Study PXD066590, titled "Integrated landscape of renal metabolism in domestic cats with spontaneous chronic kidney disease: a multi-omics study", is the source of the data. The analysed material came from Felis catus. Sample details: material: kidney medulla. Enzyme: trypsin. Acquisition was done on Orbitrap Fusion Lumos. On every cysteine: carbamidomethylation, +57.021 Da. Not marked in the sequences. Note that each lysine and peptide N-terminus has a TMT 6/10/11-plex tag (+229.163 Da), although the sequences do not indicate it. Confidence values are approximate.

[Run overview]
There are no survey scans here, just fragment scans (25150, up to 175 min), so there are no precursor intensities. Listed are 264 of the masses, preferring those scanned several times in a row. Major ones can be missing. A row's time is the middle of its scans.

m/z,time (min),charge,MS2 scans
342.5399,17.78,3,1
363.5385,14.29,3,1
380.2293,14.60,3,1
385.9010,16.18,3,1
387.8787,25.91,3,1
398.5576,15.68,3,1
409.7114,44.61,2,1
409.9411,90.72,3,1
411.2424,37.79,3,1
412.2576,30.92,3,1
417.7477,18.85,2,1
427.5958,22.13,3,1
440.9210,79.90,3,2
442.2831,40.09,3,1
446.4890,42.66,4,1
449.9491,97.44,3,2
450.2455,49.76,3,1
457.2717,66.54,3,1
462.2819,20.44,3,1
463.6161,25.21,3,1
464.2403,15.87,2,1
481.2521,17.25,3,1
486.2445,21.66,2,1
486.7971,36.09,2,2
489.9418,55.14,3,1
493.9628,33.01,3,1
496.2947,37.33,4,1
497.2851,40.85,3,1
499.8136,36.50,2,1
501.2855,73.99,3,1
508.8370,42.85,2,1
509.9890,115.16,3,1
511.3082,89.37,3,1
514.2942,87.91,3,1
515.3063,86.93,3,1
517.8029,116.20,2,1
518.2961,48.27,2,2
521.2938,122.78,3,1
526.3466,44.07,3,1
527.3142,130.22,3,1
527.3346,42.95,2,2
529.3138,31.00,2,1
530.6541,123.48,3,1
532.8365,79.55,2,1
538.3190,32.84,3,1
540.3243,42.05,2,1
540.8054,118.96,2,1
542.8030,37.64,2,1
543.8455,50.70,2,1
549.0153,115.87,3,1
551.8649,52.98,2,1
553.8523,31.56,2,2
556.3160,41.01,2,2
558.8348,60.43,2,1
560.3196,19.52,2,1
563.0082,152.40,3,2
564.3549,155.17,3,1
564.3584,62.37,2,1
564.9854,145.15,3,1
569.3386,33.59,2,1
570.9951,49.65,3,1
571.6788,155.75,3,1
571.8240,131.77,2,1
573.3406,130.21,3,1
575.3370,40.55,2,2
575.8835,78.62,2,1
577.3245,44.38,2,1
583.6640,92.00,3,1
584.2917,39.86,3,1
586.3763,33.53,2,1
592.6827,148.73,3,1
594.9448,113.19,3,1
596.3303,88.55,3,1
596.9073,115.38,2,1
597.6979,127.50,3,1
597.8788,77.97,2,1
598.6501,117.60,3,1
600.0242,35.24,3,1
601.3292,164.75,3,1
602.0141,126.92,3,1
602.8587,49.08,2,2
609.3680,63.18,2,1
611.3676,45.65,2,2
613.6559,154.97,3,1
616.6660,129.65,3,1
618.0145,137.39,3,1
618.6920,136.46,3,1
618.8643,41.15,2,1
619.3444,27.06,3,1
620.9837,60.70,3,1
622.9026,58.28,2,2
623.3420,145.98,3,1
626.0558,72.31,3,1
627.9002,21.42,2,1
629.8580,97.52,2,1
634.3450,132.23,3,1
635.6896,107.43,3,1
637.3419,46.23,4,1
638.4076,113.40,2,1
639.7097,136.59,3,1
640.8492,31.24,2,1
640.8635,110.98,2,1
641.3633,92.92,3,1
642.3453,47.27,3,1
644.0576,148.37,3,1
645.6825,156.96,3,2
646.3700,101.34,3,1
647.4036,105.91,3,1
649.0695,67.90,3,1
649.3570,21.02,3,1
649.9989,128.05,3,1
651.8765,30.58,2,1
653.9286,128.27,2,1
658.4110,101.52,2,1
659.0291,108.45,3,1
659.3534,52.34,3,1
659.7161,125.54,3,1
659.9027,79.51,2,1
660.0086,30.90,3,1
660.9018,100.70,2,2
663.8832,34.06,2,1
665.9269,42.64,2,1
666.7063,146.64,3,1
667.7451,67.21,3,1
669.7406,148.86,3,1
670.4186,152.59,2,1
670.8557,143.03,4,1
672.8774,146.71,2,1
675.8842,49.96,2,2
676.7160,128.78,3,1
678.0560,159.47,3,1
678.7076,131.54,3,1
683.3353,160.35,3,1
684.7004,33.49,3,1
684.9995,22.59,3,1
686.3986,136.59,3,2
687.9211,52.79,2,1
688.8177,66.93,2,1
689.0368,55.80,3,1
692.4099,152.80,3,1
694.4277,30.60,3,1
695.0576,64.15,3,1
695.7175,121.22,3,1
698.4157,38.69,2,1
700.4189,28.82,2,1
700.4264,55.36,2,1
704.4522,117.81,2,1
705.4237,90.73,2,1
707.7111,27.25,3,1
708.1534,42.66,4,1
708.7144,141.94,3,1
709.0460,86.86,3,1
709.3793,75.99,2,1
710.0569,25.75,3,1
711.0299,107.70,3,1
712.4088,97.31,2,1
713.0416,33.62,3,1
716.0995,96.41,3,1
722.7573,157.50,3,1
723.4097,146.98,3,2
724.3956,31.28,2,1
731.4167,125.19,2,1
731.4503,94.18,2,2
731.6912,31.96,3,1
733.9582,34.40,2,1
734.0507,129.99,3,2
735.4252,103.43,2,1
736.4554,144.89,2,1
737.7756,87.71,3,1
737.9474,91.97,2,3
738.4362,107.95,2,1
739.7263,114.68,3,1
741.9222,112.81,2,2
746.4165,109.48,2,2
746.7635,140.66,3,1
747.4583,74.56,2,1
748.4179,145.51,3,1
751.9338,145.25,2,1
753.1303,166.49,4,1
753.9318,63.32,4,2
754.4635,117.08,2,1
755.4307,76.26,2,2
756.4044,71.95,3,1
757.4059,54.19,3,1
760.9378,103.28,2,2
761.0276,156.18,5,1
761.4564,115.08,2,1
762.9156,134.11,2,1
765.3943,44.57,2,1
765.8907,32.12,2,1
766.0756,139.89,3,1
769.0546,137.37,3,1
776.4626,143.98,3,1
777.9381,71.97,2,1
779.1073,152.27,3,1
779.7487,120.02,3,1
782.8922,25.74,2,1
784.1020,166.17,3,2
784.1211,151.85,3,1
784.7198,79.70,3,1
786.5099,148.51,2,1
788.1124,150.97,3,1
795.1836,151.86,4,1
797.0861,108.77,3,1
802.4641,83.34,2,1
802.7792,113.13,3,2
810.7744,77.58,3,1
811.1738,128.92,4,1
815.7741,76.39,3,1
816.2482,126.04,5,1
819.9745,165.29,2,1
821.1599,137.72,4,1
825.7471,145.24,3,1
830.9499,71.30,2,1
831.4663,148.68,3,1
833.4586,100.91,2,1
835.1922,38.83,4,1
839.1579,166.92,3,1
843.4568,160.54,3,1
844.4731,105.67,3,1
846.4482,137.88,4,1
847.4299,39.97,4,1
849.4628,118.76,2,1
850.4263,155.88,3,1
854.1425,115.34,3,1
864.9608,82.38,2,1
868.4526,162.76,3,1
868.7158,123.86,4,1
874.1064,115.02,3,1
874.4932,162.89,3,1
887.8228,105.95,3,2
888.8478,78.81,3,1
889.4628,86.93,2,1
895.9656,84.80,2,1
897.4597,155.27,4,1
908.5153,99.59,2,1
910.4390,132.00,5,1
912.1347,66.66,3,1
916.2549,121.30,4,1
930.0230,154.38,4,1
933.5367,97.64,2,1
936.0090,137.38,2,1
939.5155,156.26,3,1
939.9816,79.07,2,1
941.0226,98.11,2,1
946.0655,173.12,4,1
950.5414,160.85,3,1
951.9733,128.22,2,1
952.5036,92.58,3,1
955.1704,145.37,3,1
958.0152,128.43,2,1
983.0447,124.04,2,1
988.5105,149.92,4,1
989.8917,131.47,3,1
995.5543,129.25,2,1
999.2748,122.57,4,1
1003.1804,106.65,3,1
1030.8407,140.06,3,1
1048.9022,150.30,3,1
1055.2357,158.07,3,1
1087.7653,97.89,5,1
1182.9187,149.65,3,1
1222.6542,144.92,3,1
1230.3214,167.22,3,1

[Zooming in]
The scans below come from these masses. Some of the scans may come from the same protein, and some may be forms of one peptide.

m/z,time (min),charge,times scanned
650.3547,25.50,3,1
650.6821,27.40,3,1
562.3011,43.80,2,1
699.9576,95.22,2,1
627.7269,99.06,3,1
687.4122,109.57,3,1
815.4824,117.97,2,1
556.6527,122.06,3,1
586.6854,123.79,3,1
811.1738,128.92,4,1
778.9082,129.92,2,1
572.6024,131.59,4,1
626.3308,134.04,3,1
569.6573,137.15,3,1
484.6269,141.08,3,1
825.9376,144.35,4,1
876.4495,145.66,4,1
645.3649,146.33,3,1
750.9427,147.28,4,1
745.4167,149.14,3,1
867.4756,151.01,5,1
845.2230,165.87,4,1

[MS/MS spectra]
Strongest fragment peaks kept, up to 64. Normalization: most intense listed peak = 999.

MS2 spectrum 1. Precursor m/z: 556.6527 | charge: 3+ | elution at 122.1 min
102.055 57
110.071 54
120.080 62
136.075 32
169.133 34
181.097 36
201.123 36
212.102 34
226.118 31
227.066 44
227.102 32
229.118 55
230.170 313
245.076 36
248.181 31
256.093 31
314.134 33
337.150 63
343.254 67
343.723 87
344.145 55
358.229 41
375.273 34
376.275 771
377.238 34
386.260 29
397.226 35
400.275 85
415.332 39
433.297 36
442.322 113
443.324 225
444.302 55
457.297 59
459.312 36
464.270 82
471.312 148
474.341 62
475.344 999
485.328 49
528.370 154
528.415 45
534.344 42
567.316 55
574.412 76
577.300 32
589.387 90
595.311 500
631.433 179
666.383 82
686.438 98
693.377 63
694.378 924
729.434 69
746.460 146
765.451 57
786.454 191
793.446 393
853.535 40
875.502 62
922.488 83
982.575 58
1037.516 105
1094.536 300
Fragment assignments:
- y1, 376.275
- y2, 475.344
- y3, 574.412
- y4, 631.433
- y5, 746.460
- y6, 875.502
- b1, 377.238
- b2, 464.270
- b3, 595.311
- b4, 694.378
- b5, 793.446
- b6, 922.488
- b7, 1037.516
- b8, 1094.536
- y5-NH3, 729.434
- b3-H2O, 577.300
- a3, 567.316
- a4, 666.383
- a5, 765.451
- internal VE-CO, 201.123
- internal ED-H2O, 227.066
- internal VE, 229.118
- internal ED, 245.076
- internal VED, 344.145
- imm E, 102.055
- imm F, 120.080
- cleaved tag, 230.170
Possible sequences:
1) FSMVVEDGVVK (99%)
Source protein: Peroxiredoxin-5 (A0ABI7YRC6)

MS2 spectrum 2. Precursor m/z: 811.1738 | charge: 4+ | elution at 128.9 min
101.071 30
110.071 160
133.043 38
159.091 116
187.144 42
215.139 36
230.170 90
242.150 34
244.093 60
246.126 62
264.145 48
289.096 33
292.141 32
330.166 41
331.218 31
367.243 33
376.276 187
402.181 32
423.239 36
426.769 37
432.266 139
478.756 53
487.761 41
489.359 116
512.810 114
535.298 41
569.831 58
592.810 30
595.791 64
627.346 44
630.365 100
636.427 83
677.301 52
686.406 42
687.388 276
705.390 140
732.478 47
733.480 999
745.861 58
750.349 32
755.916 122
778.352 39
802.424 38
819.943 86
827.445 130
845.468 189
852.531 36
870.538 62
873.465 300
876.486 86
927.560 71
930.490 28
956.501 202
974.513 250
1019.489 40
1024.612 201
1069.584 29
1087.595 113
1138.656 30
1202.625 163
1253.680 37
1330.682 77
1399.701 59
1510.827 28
Fragment assignments:
- y1, 376.276
- y2, 489.359
- y3, 636.427
- y4, 733.480
- y4(2+), 367.243
- y5, 870.538
- y6, 927.560
- y7, 1024.612
- y7(2+), 512.810
- y8, 1138.656
- y8(2+), 569.831
- y9, 1253.680
- y9(2+), 627.346
- y11(2+), 705.390
- y12, 1510.827
- y12(2+), 755.916
- y13(2+), 819.943
- y14(2+), 876.486
- y15(2+), 956.501
- b1, 331.218
- b2, 432.266
- b4, 630.365
- b5, 687.388
- b6, 873.465
- b7, 974.513
- b8, 1087.595
- b9, 1202.625
- b10, 1330.682
- b8-H2O, 1069.584
- a6, 845.468
- internal TL-CO, 187.144
- internal TL, 215.139
- internal IQ, 242.150
- internal DQ, 244.093
- internal QC, 289.096
- internal PGH, 292.141
- internal TLD, 330.166
- internal QCI, 402.181
- imm Q, 101.071
- imm H, 110.071
- imm C(cam), 133.043
- imm W, 159.091
- cleaved tag, 230.170
Possible sequences:
1) TTPTGWTLDQCIQTGVDNPGHPFIK (99%)
Source protein: Creatine kinase U-type, mitochondrial (CKMT1B, A0ABI8ACP1)

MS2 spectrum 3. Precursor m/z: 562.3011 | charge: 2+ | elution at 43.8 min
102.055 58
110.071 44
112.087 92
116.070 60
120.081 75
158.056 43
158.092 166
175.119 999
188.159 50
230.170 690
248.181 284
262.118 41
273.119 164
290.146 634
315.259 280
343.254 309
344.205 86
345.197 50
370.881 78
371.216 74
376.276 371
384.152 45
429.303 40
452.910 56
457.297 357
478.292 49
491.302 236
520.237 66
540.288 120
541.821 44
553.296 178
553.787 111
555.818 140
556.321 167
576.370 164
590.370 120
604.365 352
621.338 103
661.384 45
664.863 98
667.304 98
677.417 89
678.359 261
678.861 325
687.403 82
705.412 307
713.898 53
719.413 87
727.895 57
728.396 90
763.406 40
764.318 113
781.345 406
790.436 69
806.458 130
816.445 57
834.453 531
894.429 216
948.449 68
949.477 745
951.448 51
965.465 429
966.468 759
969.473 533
Fragment assignments:
- y1, 175.119
- y2, 290.146
- y4, 520.237
- y5, 667.304
- y6, 781.345
- b1, 343.254
- b2, 457.297
- b3, 604.365
- b4, 705.412
- b5, 834.453
- b6, 949.477
- y1-NH3, 158.092
- y2-NH3, 273.119
- y6-NH3, 764.318
- b4-H2O, 687.403
- b5-H2O, 816.445
- a1, 315.259
- a2, 429.303
- a3, 576.370
- a4, 677.417
- a5, 806.458
- parent-H2O(2+), 553.296
- parent-NH3(2+), 553.787
- internal NF, 262.118
- imm E, 102.055
- imm R-NH3, 112.087
- imm F, 120.081
- cleaved tag, 230.170
Possible sequences:
1) INFTEDR (99%)
Source protein: Glucose-6-phosphate isomerase (GPI, A0ABI7XMM7)

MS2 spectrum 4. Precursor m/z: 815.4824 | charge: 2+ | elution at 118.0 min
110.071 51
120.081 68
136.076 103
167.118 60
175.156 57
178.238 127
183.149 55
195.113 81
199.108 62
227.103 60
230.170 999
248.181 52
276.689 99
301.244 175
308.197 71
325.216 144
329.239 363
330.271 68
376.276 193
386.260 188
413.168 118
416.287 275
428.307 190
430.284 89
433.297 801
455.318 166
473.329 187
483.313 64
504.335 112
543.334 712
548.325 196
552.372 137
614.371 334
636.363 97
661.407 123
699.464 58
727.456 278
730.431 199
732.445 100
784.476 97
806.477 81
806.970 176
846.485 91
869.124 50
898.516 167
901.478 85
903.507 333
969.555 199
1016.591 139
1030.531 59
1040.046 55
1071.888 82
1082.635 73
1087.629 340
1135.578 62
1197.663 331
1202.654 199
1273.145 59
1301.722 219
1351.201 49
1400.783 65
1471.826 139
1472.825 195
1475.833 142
Fragment assignments:
- y1, 376.276
- y2, 433.297
- y3, 548.325
- y4, 661.407
- y5, 732.445
- y6, 846.485
- y7, 903.507
- y8, 1016.591
- y9, 1087.629
- y10, 1202.654
- y11, 1301.722
- b1, 329.239
- b2, 428.307
- b3, 543.334
- b4, 614.371
- b5, 727.456
- b6, 784.476
- b7, 898.516
- b8, 969.555
- b9, 1082.635
- b10, 1197.663
- a1, 301.244
- a5, 699.464
- parent-H2O(2+), 806.477
- parent-NH3(2+), 806.970
- cleaved tag, 230.170
Possible sequences:
1) VVDALGNAIDGK (99%)
Source protein: ATP synthase subunit alpha (ATP5F1A, A0ABI7YD11)

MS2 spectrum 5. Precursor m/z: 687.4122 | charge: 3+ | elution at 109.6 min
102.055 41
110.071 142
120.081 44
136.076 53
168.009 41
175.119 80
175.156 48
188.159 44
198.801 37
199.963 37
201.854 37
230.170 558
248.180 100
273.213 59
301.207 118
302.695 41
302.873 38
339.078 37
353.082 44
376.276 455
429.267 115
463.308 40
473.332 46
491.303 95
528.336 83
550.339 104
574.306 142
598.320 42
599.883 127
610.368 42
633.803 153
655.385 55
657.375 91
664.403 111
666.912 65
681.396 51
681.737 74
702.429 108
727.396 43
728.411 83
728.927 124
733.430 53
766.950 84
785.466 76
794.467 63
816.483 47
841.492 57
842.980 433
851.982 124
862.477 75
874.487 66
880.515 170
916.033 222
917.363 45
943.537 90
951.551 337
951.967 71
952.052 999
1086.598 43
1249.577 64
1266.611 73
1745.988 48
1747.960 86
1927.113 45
Fragment assignments:
- y1, 376.276
- y2, 491.303
- y3(2+), 302.695
- y4, 733.430
- y5, 862.477
- y6(2+), 610.368
- y7(2+), 666.912
- y8(2+), 702.429
- y9(2+), 766.950
- y10(2+), 816.483
- y11(2+), 880.515
- b1, 301.207
- b2, 429.267
- b3, 528.336
- b4, 657.375
- b5, 728.411
- b6, 841.492
- b7(2+), 599.883
- b8(2+), 664.403
- b9(2+), 728.927
- b10(2+), 785.466
- b11(2+), 842.980
- a1, 273.213
- parent-NH3(3+), 681.737
- imm E, 102.055
- cleaved tag, 230.170
Possible sequences:
1) AQVEALKEELDK (99%)
Source protein: Myosin VB (A0ABI7YAT4)

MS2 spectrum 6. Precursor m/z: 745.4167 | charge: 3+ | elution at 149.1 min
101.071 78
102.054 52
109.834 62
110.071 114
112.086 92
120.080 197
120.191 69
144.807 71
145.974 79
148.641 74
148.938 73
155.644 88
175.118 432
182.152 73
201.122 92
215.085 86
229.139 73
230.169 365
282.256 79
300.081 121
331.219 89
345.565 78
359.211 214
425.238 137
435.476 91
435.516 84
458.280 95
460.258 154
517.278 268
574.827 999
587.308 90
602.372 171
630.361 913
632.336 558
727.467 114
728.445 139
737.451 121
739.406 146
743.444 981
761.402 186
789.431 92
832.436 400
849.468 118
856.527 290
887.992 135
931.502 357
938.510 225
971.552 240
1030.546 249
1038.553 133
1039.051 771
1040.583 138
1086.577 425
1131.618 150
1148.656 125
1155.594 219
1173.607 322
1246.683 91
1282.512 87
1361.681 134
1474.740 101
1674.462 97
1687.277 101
Fragment assignments:
- y1, 175.118
- y2, 331.219
- y7, 849.468
- y7(2+), 425.238
- y10, 1148.656
- y10(2+), 574.827
- y11(2+), 632.336
- y16(2+), 887.992
- y17(2+), 938.510
- b1, 359.211
- b2, 460.258
- b3, 517.278
- b4, 630.361
- b5, 743.444
- b6, 856.527
- b7, 971.552
- b8, 1086.577
- b9, 1173.607
- b17(2+), 1030.546
- y7-NH3, 832.436
- y8-NH3, 931.502
- y10-NH3, 1131.618
- y12-NH3, 1361.681
- y13-NH3, 1474.740
- b9-H2O, 1155.594
- parent-H2O(3+), 739.406
- internal SL, 201.122
- imm E, 102.054
- imm R-NH3, 112.086
- imm F, 120.080
- cleaved tag, 230.169
Possible sequences:
1) ETGLLLDDSLVSLFGNRR (99%)
Source protein: Peroxiredoxin-5 (A0ABI7YRC6)

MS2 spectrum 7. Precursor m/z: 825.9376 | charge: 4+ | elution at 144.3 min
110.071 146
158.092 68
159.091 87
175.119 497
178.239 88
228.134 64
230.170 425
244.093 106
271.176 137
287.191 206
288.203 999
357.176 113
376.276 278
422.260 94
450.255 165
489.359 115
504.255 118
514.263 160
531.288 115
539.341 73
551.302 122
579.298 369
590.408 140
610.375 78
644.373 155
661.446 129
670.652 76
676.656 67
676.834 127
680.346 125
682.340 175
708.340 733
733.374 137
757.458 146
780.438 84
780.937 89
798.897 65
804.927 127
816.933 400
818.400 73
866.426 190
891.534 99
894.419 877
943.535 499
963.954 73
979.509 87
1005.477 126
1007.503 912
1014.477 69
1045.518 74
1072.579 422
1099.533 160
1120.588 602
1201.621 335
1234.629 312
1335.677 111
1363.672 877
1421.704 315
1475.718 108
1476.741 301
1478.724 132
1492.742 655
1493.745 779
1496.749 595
Fragment assignments:
- y1, 376.276
- y2, 489.359
- y3, 590.408
- y4, 661.446
- y6, 891.534
- b10(2+), 676.834
- b11(2+), 733.374
- b12(2+), 798.897
- b16(2+), 963.954
- b17(2+), 1014.477
- b17(3+), 676.656
- b19(2+), 1099.533
- y3-NH3(2+), 287.191
- b17-H2O(2+), 1005.477
- imm H, 110.071
- cleaved tag, 230.170
Possible sequences:
1) MSTGPDIHHFIMGSEGTLGVITEATIK (90%)
Source protein: Alkylglycerone-phosphate synthase (AGPS, A0ABI7ZJI6)
Probably co-isolated: GYEEWLLNEIR, charge 2, m/z 825.94; its peaks: y1 175.119, y2 288.203, b2 450.255, y4 531.288, b3 579.298, y5 644.373, b4 708.340, y6 757.458, b5 894.419, y7 943.535, b6 1007.503, y8 1072.579, b7 1120.588, y9 1201.621, b8 1234.629, b9 1363.672

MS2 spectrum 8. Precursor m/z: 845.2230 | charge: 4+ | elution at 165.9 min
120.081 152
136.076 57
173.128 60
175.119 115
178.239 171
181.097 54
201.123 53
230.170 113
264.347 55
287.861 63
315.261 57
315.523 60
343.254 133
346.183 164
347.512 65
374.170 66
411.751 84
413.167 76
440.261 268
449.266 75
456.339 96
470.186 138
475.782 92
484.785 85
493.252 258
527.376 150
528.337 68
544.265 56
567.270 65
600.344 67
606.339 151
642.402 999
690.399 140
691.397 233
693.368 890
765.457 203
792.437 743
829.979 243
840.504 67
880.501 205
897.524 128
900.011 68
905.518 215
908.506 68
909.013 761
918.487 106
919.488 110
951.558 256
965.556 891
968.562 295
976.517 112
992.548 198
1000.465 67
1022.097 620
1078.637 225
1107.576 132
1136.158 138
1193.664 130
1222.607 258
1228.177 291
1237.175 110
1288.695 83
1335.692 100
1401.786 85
Fragment assignments:
- y1, 175.119
- y3, 346.183
- y4, 493.252
- y5, 606.339
- y6, 693.368
- y7, 792.437
- y8, 905.518
- y9, 992.548
- y10, 1107.576
- y11, 1222.607
- y12, 1335.692
- b1, 343.254
- b2, 456.339
- b3, 527.376
- b4, 642.402
- b6, 840.504
- b7, 897.524
- b8, 968.562
- b11(2+), 765.457
- b12(2+), 829.979
- b13(2+), 880.501
- b14(2+), 909.013
- b15(2+), 965.556
- b16(2+), 1022.097
- b17(2+), 1078.637
- b18(2+), 1136.158
- b19(2+), 1193.664
- b20(2+), 1237.175
- b14-H2O(2+), 900.011
- b20-H2O(2+), 1228.177
- a1, 315.261
- internal SL-CO, 173.128
- internal SL, 201.123
- internal FGKE, 691.397
- imm F, 120.081
- cleaved tag, 230.170
Possible sequences:
1) LLADPTGAFGKETGLLLDDSLVSLFGNR (99%)
Source protein: Peroxiredoxin-5 (A0ABI7YRC6)

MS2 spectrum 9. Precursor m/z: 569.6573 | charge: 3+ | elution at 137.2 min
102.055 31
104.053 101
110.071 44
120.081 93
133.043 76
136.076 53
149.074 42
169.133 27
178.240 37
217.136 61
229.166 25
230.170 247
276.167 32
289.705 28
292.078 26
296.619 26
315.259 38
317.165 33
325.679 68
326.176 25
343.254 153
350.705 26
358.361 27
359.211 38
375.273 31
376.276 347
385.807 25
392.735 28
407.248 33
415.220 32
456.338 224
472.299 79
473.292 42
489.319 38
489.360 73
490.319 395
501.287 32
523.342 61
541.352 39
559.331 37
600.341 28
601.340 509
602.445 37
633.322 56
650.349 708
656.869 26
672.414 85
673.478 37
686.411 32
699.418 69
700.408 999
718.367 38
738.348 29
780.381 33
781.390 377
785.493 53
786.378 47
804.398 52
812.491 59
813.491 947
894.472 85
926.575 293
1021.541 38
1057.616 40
Fragment assignments:
- y1, 376.276
- y2, 490.319
- y3, 650.349
- y3(2+), 325.679
- y4, 781.390
- y5, 894.472
- b1, 359.211
- b2, 472.299
- b3, 601.340
- b4, 700.408
- b5, 813.491
- b6, 926.575
- b7, 1057.616
- y2-NH3, 473.292
- y3-NH3, 633.322
- y3-NH3(2+), 317.165
- a4, 672.414
- a5, 785.493
- internal MC, 292.078
- imm E, 102.055
- imm M, 104.053
- imm C(cam), 133.043
- cleaved tag, 230.170
Possible sequences:
1) ELEVLLMCNK (99%)
Source protein: 60S ribosomal protein L32 (RPL32, A0ABI7X602)

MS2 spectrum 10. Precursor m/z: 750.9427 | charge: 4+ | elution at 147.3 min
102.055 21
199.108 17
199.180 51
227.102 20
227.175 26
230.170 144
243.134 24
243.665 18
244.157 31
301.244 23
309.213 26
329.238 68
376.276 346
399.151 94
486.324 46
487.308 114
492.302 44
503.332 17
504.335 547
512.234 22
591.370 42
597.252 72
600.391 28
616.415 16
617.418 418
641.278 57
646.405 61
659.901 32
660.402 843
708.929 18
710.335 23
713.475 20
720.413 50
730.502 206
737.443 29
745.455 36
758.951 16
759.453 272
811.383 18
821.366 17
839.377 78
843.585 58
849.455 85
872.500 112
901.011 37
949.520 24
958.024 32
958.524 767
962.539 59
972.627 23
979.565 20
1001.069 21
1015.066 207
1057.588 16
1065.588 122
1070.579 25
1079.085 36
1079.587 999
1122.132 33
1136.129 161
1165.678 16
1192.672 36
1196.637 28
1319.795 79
Fragment assignments:
- y1, 376.276
- y2, 504.335
- y3, 617.418
- y3(2+), 309.213
- y4, 730.502
- y5, 843.585
- y6, 972.627
- b1, 329.238
- b2, 492.302
- b3, 591.370
- b4, 720.413
- b5, 849.455
- b6, 962.539
- b7, 1319.795
- b7(2+), 660.402
- b8(2+), 708.929
- b9(2+), 759.453
- b11(2+), 872.500
- b12(2+), 901.011
- b13(2+), 958.524
- b14(2+), 1015.066
- b15(2+), 1079.587
- b16(2+), 1136.129
- b17(2+), 1192.672
- y2-H2O, 486.324
- y2-NH3, 487.308
- y2-NH3(2+), 244.157
- y3-NH3, 600.391
- y4-NH3, 713.475
- b13-H2O(2+), 949.520
- b15-H2O(2+), 1070.579
- a1, 301.244
- internal PT, 199.108
- internal IL-CO, 199.180
- internal PE, 227.102
- internal IL, 227.175
- internal EL, 243.134
- internal PEGD, 399.151
- internal PEGDL, 512.234
- internal PTPEGD, 597.252
- internal PEGDLE, 641.278
- imm E, 102.055
- cleaved tag, 230.170
Possible sequences:
1) VYVEELKPTPEGDLEILLQK (99%)
Source protein: Beta-lactoglobulin (LGB, P02754, Bos taurus), a common contaminant

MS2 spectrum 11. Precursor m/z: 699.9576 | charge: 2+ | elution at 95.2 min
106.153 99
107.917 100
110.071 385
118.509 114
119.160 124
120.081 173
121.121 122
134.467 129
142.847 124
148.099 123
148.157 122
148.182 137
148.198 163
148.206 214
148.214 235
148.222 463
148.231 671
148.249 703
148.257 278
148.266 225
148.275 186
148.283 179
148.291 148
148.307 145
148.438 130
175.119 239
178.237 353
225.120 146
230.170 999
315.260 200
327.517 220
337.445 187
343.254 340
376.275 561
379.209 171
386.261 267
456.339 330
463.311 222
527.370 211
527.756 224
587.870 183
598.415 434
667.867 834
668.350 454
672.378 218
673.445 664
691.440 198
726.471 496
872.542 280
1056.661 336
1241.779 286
Fragment assignments:
- y1, 376.275
- y2, 463.311
- y4, 673.445
- y6, 872.542
- y8, 1056.661
- b1, 343.254
- b2, 456.339
- b3, 527.370
- b4, 598.415
- b5, 726.471
- a1, 315.260
- parent-NH3(2+), 691.440
- cleaved tag, 230.170
Possible sequences:
1) LLAAQPLSK (99%)
Source protein: procollagen galactosyltransferase (COLGALT1, A0ABI7YDW3)

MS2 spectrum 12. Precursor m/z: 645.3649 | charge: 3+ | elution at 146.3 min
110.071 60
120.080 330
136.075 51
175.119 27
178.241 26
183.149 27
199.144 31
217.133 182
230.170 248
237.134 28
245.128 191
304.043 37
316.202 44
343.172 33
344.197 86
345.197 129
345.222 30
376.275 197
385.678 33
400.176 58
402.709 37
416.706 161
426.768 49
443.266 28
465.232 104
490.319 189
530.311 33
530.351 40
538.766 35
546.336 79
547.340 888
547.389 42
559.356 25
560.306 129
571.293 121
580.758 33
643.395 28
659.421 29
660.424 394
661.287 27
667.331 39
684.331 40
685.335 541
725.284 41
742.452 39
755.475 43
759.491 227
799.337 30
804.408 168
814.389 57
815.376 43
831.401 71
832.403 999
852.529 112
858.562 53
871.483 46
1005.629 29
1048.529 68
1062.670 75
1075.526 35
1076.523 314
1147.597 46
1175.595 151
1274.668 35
Fragment assignments:
- y1, 376.275
- y2, 490.319
- y3, 547.340
- y4, 660.424
- y5, 759.491
- y6, 858.562
- y7, 1005.629
- b1, 345.197
- b3, 571.293
- b4, 685.335
- b5, 832.403
- b7, 1076.523
- b8, 1175.595
- b9, 1274.668
- y3-NH3, 530.311
- y4-NH3, 643.395
- b4-H2O, 667.331
- b5-H2O, 814.389
- b5-NH3, 815.376
- a5, 804.408
- a7, 1048.529
- a8, 1147.597
- internal VV, 199.144
- internal FP-CO, 217.133
- internal FP, 245.128
- internal PFV, 344.197
- internal PFVV, 443.266
- imm F, 120.080
- cleaved tag, 230.170
Possible sequences:
1) DPENFPFVVLGNK (99%)
Source protein: Ras-related protein Rab-7a (RAB7A, A0ABI7WWQ7)

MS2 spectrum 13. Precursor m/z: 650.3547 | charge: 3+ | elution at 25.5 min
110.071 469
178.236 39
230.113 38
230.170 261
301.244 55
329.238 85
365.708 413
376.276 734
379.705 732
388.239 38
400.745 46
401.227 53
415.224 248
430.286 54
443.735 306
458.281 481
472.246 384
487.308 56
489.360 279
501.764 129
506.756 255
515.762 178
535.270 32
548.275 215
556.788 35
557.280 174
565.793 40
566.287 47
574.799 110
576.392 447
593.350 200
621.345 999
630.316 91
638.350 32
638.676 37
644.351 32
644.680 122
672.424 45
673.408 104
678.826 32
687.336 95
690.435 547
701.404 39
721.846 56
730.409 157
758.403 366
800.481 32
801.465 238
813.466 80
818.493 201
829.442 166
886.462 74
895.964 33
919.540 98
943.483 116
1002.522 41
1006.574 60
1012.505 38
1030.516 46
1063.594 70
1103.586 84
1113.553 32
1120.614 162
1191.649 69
Fragment assignments:
- y1, 376.276
- y2, 489.360
- y3, 576.392
- y4, 690.435
- y5, 818.493
- y6, 919.540
- y7, 1006.574
- y8, 1063.594
- y9, 1120.614
- y10, 1191.649
- b1, 329.238
- b2, 458.281
- b3, 621.345
- b4, 758.403
- b4(2+), 379.705
- b5, 829.442
- b5(2+), 415.224
- b6, 886.462
- b6(2+), 443.735
- b7, 943.483
- b7(2+), 472.246
- b8, 1030.516
- b8(2+), 515.762
- b9(2+), 566.287
- b10(2+), 630.316
- b11(2+), 687.336
- y4-H2O, 672.424
- y4-NH3, 673.408
- y5-H2O, 800.481
- y5-NH3, 801.465
- y5-H2O(2+), 400.745
- y9-NH3, 1103.586
- b8-H2O, 1012.505
- b8-H2O(2+), 506.756
- b9-H2O, 1113.553
- b9-H2O(2+), 557.280
- b11-NH3(2+), 678.826
- b12-H2O(2+), 721.846
- a1, 301.244
- a2, 430.286
- a3, 593.350
- a4, 730.409
- a8, 1002.522
- parent-H2O(3+), 644.351
- parent-NH3(3+), 644.680
- internal TQ, 230.113
- imm H, 110.071
- cleaved tag, 230.170
Possible sequences:
1) VEYHAGGSTQNSIK (99%)
Source protein: Adenosine kinase (ADK, A0ABI8A0C3)

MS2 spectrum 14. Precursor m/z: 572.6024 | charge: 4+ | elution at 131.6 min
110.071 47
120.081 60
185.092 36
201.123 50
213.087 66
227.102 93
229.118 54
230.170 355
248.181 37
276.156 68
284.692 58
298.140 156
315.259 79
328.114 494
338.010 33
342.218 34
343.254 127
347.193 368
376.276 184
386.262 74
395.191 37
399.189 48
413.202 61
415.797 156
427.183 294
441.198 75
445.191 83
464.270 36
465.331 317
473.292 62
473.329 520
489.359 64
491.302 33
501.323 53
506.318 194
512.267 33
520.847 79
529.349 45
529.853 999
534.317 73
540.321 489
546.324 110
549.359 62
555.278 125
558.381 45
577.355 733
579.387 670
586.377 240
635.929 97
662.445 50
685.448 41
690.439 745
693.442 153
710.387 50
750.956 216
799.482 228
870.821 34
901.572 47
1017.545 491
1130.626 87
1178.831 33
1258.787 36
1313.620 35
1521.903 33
Fragment assignments:
- y1, 376.276
- y2, 473.329
- y3(2+), 415.797
- y4(2+), 465.331
- y5(2+), 529.853
- y6(2+), 579.387
- y7(2+), 635.929
- y8(2+), 693.442
- y9(2+), 750.956
- y10(2+), 799.482
- b1, 343.254
- b2, 506.318
- b3, 577.355
- b4, 690.439
- b7, 1017.545
- b8, 1130.626
- y5-H2O(2+), 520.847
- a1, 315.259
- a3, 549.359
- a4, 662.445
- internal PD-CO, 185.092
- internal DL-CO, 201.123
- internal PD, 213.087
- internal DL, 229.118
- internal PDD, 328.114
- internal LPDD, 441.198
- internal EVK, 586.377
- internal VEVK, 685.448
- cleaved tag, 230.170
Possible sequences:
1) IYALPDDLVEVKPK (99%)
Source protein: Plastin 1 (PLS1, A0ABI7YV17)

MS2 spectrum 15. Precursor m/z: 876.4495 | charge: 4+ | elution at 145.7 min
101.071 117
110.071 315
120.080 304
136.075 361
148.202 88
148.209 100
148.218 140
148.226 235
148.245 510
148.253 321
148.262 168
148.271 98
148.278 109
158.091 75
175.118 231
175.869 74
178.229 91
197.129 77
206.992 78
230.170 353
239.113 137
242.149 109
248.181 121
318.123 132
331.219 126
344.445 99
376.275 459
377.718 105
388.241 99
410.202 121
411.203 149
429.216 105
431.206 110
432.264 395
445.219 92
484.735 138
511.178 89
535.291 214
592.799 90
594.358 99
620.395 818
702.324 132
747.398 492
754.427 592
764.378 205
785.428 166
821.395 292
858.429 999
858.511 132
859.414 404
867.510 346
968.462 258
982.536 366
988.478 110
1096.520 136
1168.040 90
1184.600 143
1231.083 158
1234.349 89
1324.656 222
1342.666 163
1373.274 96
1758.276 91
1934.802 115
Fragment assignments:
- y1, 376.275
- y3, 620.395
- y5, 858.511
- b2, 388.241
- b5, 764.378
- b6, 821.395
- b7, 968.462
- b8, 1096.520
- b16(2+), 988.478
- b20(2+), 1231.083
- internal GLA, 242.149
- imm Q, 101.071
- imm H, 110.071
- imm F, 120.080
- cleaved tag, 230.170
Possible sequences:
1) GTFNDGFQIEVQGHTDELWGLATHPFK (90%)
Source protein: EMAP like 4 (EML4, A0ABI7Z535)

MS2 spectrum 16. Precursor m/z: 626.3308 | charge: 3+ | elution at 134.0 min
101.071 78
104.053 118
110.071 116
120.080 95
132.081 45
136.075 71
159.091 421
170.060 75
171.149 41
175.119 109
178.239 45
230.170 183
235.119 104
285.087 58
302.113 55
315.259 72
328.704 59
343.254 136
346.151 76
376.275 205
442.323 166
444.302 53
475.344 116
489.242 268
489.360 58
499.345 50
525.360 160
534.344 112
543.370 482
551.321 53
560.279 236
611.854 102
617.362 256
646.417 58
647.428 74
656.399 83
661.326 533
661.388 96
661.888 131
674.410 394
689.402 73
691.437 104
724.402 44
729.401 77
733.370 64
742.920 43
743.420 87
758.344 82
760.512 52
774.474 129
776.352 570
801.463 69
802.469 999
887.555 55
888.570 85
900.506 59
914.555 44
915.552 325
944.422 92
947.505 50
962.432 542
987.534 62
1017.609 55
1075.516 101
Fragment assignments:
- y1, 175.119
- y4, 489.242
- y5, 560.279
- y6, 661.326
- y7, 776.352
- y8, 962.432
- y9, 1075.516
- b1, 343.254
- b2, 442.323
- b3, 543.370
- b4, 674.410
- b5, 802.469
- b6, 915.552
- y7-H2O, 758.344
- y8-H2O, 944.422
- b3-H2O, 525.360
- b4-H2O, 656.399
- a1, 315.259
- a4, 646.417
- a5, 774.474
- a6, 887.555
- internal WD, 302.113
- imm Q, 101.071
- imm M, 104.053
- imm W, 159.091
- cleaved tag, 230.170
Possible sequences:
1) LVTMQIWDTAGQER (99%)
Source protein: Ras-related protein Rab-7a (RAB7A, A0ABI7WWQ7)

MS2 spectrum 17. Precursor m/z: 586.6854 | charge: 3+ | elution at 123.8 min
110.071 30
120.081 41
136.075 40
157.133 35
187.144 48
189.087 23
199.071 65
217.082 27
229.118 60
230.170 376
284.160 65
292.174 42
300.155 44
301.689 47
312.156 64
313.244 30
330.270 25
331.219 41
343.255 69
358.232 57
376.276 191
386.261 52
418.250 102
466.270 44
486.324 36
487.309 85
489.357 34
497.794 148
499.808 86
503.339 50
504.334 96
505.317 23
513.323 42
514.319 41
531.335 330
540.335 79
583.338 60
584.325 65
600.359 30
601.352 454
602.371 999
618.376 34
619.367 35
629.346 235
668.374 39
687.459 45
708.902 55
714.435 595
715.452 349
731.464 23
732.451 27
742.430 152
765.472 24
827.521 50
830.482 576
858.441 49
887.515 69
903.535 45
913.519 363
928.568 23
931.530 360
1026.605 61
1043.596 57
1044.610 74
Fragment assignments:
- y1, 376.276
- y2, 504.334
- y3, 601.352
- y4, 714.435
- y5, 827.521
- y6, 928.568
- y7, 1043.596
- b1, 331.219
- b2, 418.250
- b3, 531.335
- b4, 602.371
- b5, 715.452
- b6, 830.482
- b7, 931.530
- b8, 1044.610
- y2-H2O, 486.324
- y2-NH3, 487.309
- y3-H2O, 583.338
- y3-NH3, 584.325
- b3-H2O, 513.323
- b7-H2O, 913.519
- b8-H2O, 1026.605
- a3, 503.339
- a5, 687.459
- a7, 903.535
- internal DT-CO, 189.087
- internal DT-H2O, 199.071
- internal DT, 217.082
- internal ID, 229.118
- internal AID, 300.155
- cleaved tag, 230.170
Possible sequences:
1) TSIAIDTIIN(-17.03)QK (75%)
2) something unlisted (25%)
Source protein: ATP synthase subunit alpha (ATP5F1A, A0ABI7YD11), if the peptide is right

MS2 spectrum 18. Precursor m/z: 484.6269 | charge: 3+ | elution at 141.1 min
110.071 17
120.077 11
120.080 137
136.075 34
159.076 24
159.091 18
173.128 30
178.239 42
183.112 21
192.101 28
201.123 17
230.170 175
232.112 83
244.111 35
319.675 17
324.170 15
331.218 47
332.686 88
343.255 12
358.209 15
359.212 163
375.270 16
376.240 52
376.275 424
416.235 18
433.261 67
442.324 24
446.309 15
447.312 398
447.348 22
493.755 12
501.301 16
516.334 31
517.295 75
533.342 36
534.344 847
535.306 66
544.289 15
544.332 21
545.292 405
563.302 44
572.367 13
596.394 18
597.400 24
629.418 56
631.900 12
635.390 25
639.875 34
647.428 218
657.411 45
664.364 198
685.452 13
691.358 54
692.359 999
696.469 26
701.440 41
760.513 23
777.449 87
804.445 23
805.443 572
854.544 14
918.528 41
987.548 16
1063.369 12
Fragment assignments:
- y1, 376.275
- y2, 447.312
- y3, 534.344
- y4, 647.428
- y5, 760.513
- b1, 359.212
- b2, 545.292
- b3, 692.359
- b4, 805.443
- b5, 918.528
- y3-H2O, 516.334
- y4-H2O, 629.418
- b6-H2O, 987.548
- a1, 331.218
- a2, 517.295
- a3, 664.364
- a4, 777.449
- internal SA, 159.076
- internal LS-CO, 173.128
- internal LS-H2O, 183.112
- internal LS, 201.123
- imm F, 120.080
- imm W, 159.091
- cleaved tag, 230.170
Possible sequences:
1) EWFLLSAK (99%)
Source protein: Glucose-6-phosphate isomerase (GPI, A0ABI7XMM7)

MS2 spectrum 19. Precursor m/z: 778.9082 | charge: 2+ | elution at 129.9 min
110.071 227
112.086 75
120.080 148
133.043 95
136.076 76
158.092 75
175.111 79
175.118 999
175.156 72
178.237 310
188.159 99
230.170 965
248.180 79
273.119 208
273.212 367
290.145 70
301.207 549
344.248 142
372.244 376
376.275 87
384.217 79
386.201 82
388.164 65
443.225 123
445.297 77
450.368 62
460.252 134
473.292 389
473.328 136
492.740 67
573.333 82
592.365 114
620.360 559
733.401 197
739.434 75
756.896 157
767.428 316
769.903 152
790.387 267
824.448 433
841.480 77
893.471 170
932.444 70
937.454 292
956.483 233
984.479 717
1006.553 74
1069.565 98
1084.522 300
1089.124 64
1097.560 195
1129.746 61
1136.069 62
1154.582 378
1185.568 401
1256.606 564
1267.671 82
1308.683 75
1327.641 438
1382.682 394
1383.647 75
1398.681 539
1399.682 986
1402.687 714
Fragment assignments:
- y1, 175.118
- y2, 290.145
- y4, 460.252
- y5, 573.333
- y7, 790.387
- y8, 937.454
- y9, 1084.522
- y10, 1185.568
- y11, 1256.606
- b1, 301.207
- b2, 372.244
- b3, 473.292
- b4, 620.360
- b5, 767.428
- b6, 824.448
- b7, 984.479
- b8, 1097.560
- b9, 1154.582
- b10, 1267.671
- b11, 1382.682
- y1-NH3, 158.092
- y2-NH3, 273.119
- y3-NH3, 386.201
- y4-NH3, 443.225
- a1, 273.212
- a2, 344.248
- a3, 445.297
- a4, 592.365
- a5, 739.434
- a7, 956.483
- a8, 1069.565
- parent-H2O(2+), 769.903
- internal GCIG, 388.164
- imm R-NH3, 112.086
- imm F, 120.080
- imm C(cam), 133.043
- cleaved tag, 230.170
Possible sequences:
1) AATFFGCIGIDR (99%)
Source protein: Adenosine kinase (ADK, A0ABI8A0C3)

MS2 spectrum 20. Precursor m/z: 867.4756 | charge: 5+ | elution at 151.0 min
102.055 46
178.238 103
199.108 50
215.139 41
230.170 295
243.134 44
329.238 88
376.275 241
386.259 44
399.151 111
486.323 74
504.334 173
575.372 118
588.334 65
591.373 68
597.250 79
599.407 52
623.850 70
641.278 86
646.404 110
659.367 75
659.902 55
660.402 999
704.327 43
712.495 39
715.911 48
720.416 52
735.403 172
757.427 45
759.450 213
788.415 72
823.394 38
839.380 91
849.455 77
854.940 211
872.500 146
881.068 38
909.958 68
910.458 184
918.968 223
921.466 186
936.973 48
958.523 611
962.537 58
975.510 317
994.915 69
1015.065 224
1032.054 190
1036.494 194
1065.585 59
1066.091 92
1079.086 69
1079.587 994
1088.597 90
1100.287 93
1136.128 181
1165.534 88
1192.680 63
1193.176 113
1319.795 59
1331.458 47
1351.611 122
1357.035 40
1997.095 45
Compared with scan 10, the neutral mass is about 1332.60 Da heavier. The peaks in common include that scan's b11(2+), b13(2+), b14(2+), b15(2+), b16(2+), b17(2+), y1 and y2. Shifted by that mass, divided by the ion's charge: that scan's y3(2+) to 975.510 (y12(2+) here).
Fragment assignments:
- y1, 376.275
- y2, 504.334
- y3, 575.372
- y4, 735.403
- y6, 921.466
- y7, 1036.494
- y8, 1165.534
- y9, 1351.611
- y10(2+), 854.940
- y11(2+), 918.968
- y12(2+), 975.510
- y13(2+), 1032.054
- y14(2+), 1088.597
- b1, 329.238
- b3, 591.373
- b4, 720.416
- b5, 849.455
- b6, 962.537
- b7, 1319.795
- b7(2+), 660.402
- b9(2+), 759.450
- b11(2+), 872.500
- b13(2+), 958.523
- b14(2+), 1015.065
- b15(2+), 1079.587
- b16(2+), 1136.128
- b17(2+), 1192.680
- b20(3+), 994.915
- y2-H2O, 486.323
- y11-H2O(2+), 909.958
- y11-NH3(2+), 910.458
- internal PT, 199.108
- internal EL-CO, 215.139
- internal EL, 243.134
- internal PEGD, 399.151
- internal PTPEGD, 597.250
- internal LQK, 599.407
- internal PEGDLE, 641.278
- internal LLQK, 712.495
- internal KWEN(+0.98), 788.415
- imm E, 102.055
- cleaved tag, 230.170
- b17(2+) isotope, 1193.176
Possible sequences:
1) VYVEELKPTPEGDLEILLQKWEN(+0.98)GECAQK (99%)
Source protein: Beta-lactoglobulin (LGB, P02754, Bos taurus), a common contaminant

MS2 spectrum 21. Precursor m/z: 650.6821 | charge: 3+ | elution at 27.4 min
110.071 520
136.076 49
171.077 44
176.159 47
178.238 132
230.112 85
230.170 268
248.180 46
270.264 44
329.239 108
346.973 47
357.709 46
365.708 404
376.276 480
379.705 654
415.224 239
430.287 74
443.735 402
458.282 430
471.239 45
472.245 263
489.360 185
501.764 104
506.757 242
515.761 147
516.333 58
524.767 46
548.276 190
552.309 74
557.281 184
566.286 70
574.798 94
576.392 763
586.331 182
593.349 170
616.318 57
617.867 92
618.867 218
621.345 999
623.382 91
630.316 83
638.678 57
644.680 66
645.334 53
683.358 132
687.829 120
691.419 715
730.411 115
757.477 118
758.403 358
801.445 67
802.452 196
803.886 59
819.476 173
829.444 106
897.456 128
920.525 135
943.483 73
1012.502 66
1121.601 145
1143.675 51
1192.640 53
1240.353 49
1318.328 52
Against scan 13, the neutral mass is about 0.98 Da heavier. Shared peaks include that scan's b7, b7(2+), b8(2+), b9(2+), b10(2+), y1, y2 and y3. Shifted by that mass, divided by the ion's charge: that scan's b11(2+) to 687.829, y4 to 691.419, y5 to 819.476, y6 to 920.525, y9 to 1121.601.
Fragment assignments:
- y1, 376.276
- y2, 489.360
- y3, 576.392
- y4, 691.419
- y5, 819.476
- y6, 920.525
- y9, 1121.601
- y10, 1192.640
- b1, 329.239
- b2, 458.282
- b3, 621.345
- b4, 758.403
- b4(2+), 379.705
- b5, 829.444
- b5(2+), 415.224
- b6(2+), 443.735
- b7, 943.483
- b7(2+), 472.245
- b8(2+), 515.761
- b9(2+), 566.286
- b10(2+), 630.316
- b11(2+), 687.829
- y5-NH3, 802.452
- b8-H2O, 1012.502
- b8-H2O(2+), 506.757
- b9-H2O(2+), 557.281
- a2, 430.287
- a3, 593.349
- a4, 730.411
- a5, 801.445
- parent-H2O(3+), 644.680
- internal TQ, 230.112
- imm H, 110.071
- imm Y, 136.076
- cleaved tag, 230.170
Possible sequences:
1) VEYHAGGSTQN(+0.98)SIK (99%)
Source protein: Adenosine kinase (ADK, A0ABI8A0C3)

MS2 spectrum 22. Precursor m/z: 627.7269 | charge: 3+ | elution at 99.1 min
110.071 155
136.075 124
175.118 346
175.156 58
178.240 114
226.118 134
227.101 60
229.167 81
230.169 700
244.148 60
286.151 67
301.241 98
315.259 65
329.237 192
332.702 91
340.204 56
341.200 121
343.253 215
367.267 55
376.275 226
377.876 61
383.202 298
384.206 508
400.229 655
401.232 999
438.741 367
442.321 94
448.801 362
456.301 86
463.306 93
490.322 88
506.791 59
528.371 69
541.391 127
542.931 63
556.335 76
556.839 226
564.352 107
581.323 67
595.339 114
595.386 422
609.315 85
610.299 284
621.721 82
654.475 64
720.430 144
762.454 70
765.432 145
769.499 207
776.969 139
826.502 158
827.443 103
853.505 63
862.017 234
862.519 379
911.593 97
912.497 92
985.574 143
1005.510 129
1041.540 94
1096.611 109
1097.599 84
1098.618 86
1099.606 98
Fragment assignments:
- y1, 376.275
- y2(2+), 367.267
- y3(2+), 448.801
- y5(2+), 556.839
- y8(2+), 720.430
- y9(2+), 776.969
- b1, 329.237
- b2, 442.321
- b3, 541.391
- b4, 654.475
- b5, 769.499
- b7, 985.574
- a1, 301.241
- parent-H2O(3+), 621.721
- imm Y, 136.075
- cleaved tag, 230.169
Possible sequences:
1) VLVLDTDYKK (99%)
Source protein: Beta-lactoglobulin (LGB, P02754, Bos taurus), a common contaminant

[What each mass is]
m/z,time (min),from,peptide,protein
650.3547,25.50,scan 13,VEYHAGGSTQNSIK,ADK
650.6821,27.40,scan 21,VEYHAGGSTQN(+0.98)SIK,ADK
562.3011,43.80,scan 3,INFTEDR,GPI
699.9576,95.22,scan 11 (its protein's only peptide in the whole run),LLAAQPLSK,COLGALT1 (rests on one peptide)
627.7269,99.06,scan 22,VLVLDTDYKK,"LGB of Bos taurus, a contaminant"
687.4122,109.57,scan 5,AQVEALKEELDK,Myosin VB (A0ABI7YAT4)
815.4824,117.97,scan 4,VVDALGNAIDGK,ATP5F1A
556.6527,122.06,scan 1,FSMVVEDGVVK,Peroxiredoxin-5 (A0ABI7YRC6)
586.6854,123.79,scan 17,TSIAIDTIIN(-17.03)QK (uncertain),"ATP5F1A, if the peptide is right"
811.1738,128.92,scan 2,TTPTGWTLDQCIQTGVDNPGHPFIK,CKMT1B
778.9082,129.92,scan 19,AATFFGCIGIDR,ADK
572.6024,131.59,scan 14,IYALPDDLVEVKPK,PLS1
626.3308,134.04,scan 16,LVTMQIWDTAGQER,RAB7A
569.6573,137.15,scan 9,ELEVLLMCNK,RPL32
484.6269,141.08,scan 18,EWFLLSAK,GPI
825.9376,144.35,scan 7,MSTGPDIHHFIMGSEGTLGVITEATIK,AGPS
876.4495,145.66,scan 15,GTFNDGFQIEVQGHTDELWGLATHPFK,EML4
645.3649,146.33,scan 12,DPENFPFVVLGNK,RAB7A
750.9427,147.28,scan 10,VYVEELKPTPEGDLEILLQK,"LGB of Bos taurus, a contaminant"
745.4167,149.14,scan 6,ETGLLLDDSLVSLFGNRR,Peroxiredoxin-5 (A0ABI7YRC6)
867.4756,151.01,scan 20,VYVEELKPTPEGDLEILLQKWEN(+0.98)GECAQK,"LGB of Bos taurus, a contaminant"
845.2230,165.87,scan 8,LLADPTGAFGKETGLLLDDSLVSLFGNR,Peroxiredoxin-5 (A0ABI7YRC6)

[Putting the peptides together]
- Scans 1, 6 and 8: 3 peptides of Peroxiredoxin-5 (A0ABI7YRC6). These scans cover residues 95-123 and 127-137 of its 160 residues.
- Scans 3 and 18: 2 peptides of Glucose-6-phosphate isomerase (GPI, A0ABI7XMM7). These scans cover residues 170-176 and 307-314 of its 638 residues.
- Scans 10, 20 and 22: 3 peptides of Beta-lactoglobulin (LGB, P02754, Bos taurus), a common contaminant. These scans cover residues 57-85 and 108-117 of its 178 residues.
- Scans 12 and 16: 2 peptides of Ras-related protein Rab-7a (RAB7A, A0ABI7WWQ7). These scans cover residues 56-69 and 114-126 of its 221 residues.
- Scans 13, 19 and 21: 2 peptides of Adenosine kinase (ADK, A0ABI8A0C3). These scans cover residues 104-117 and 129-140 of its 391 residues.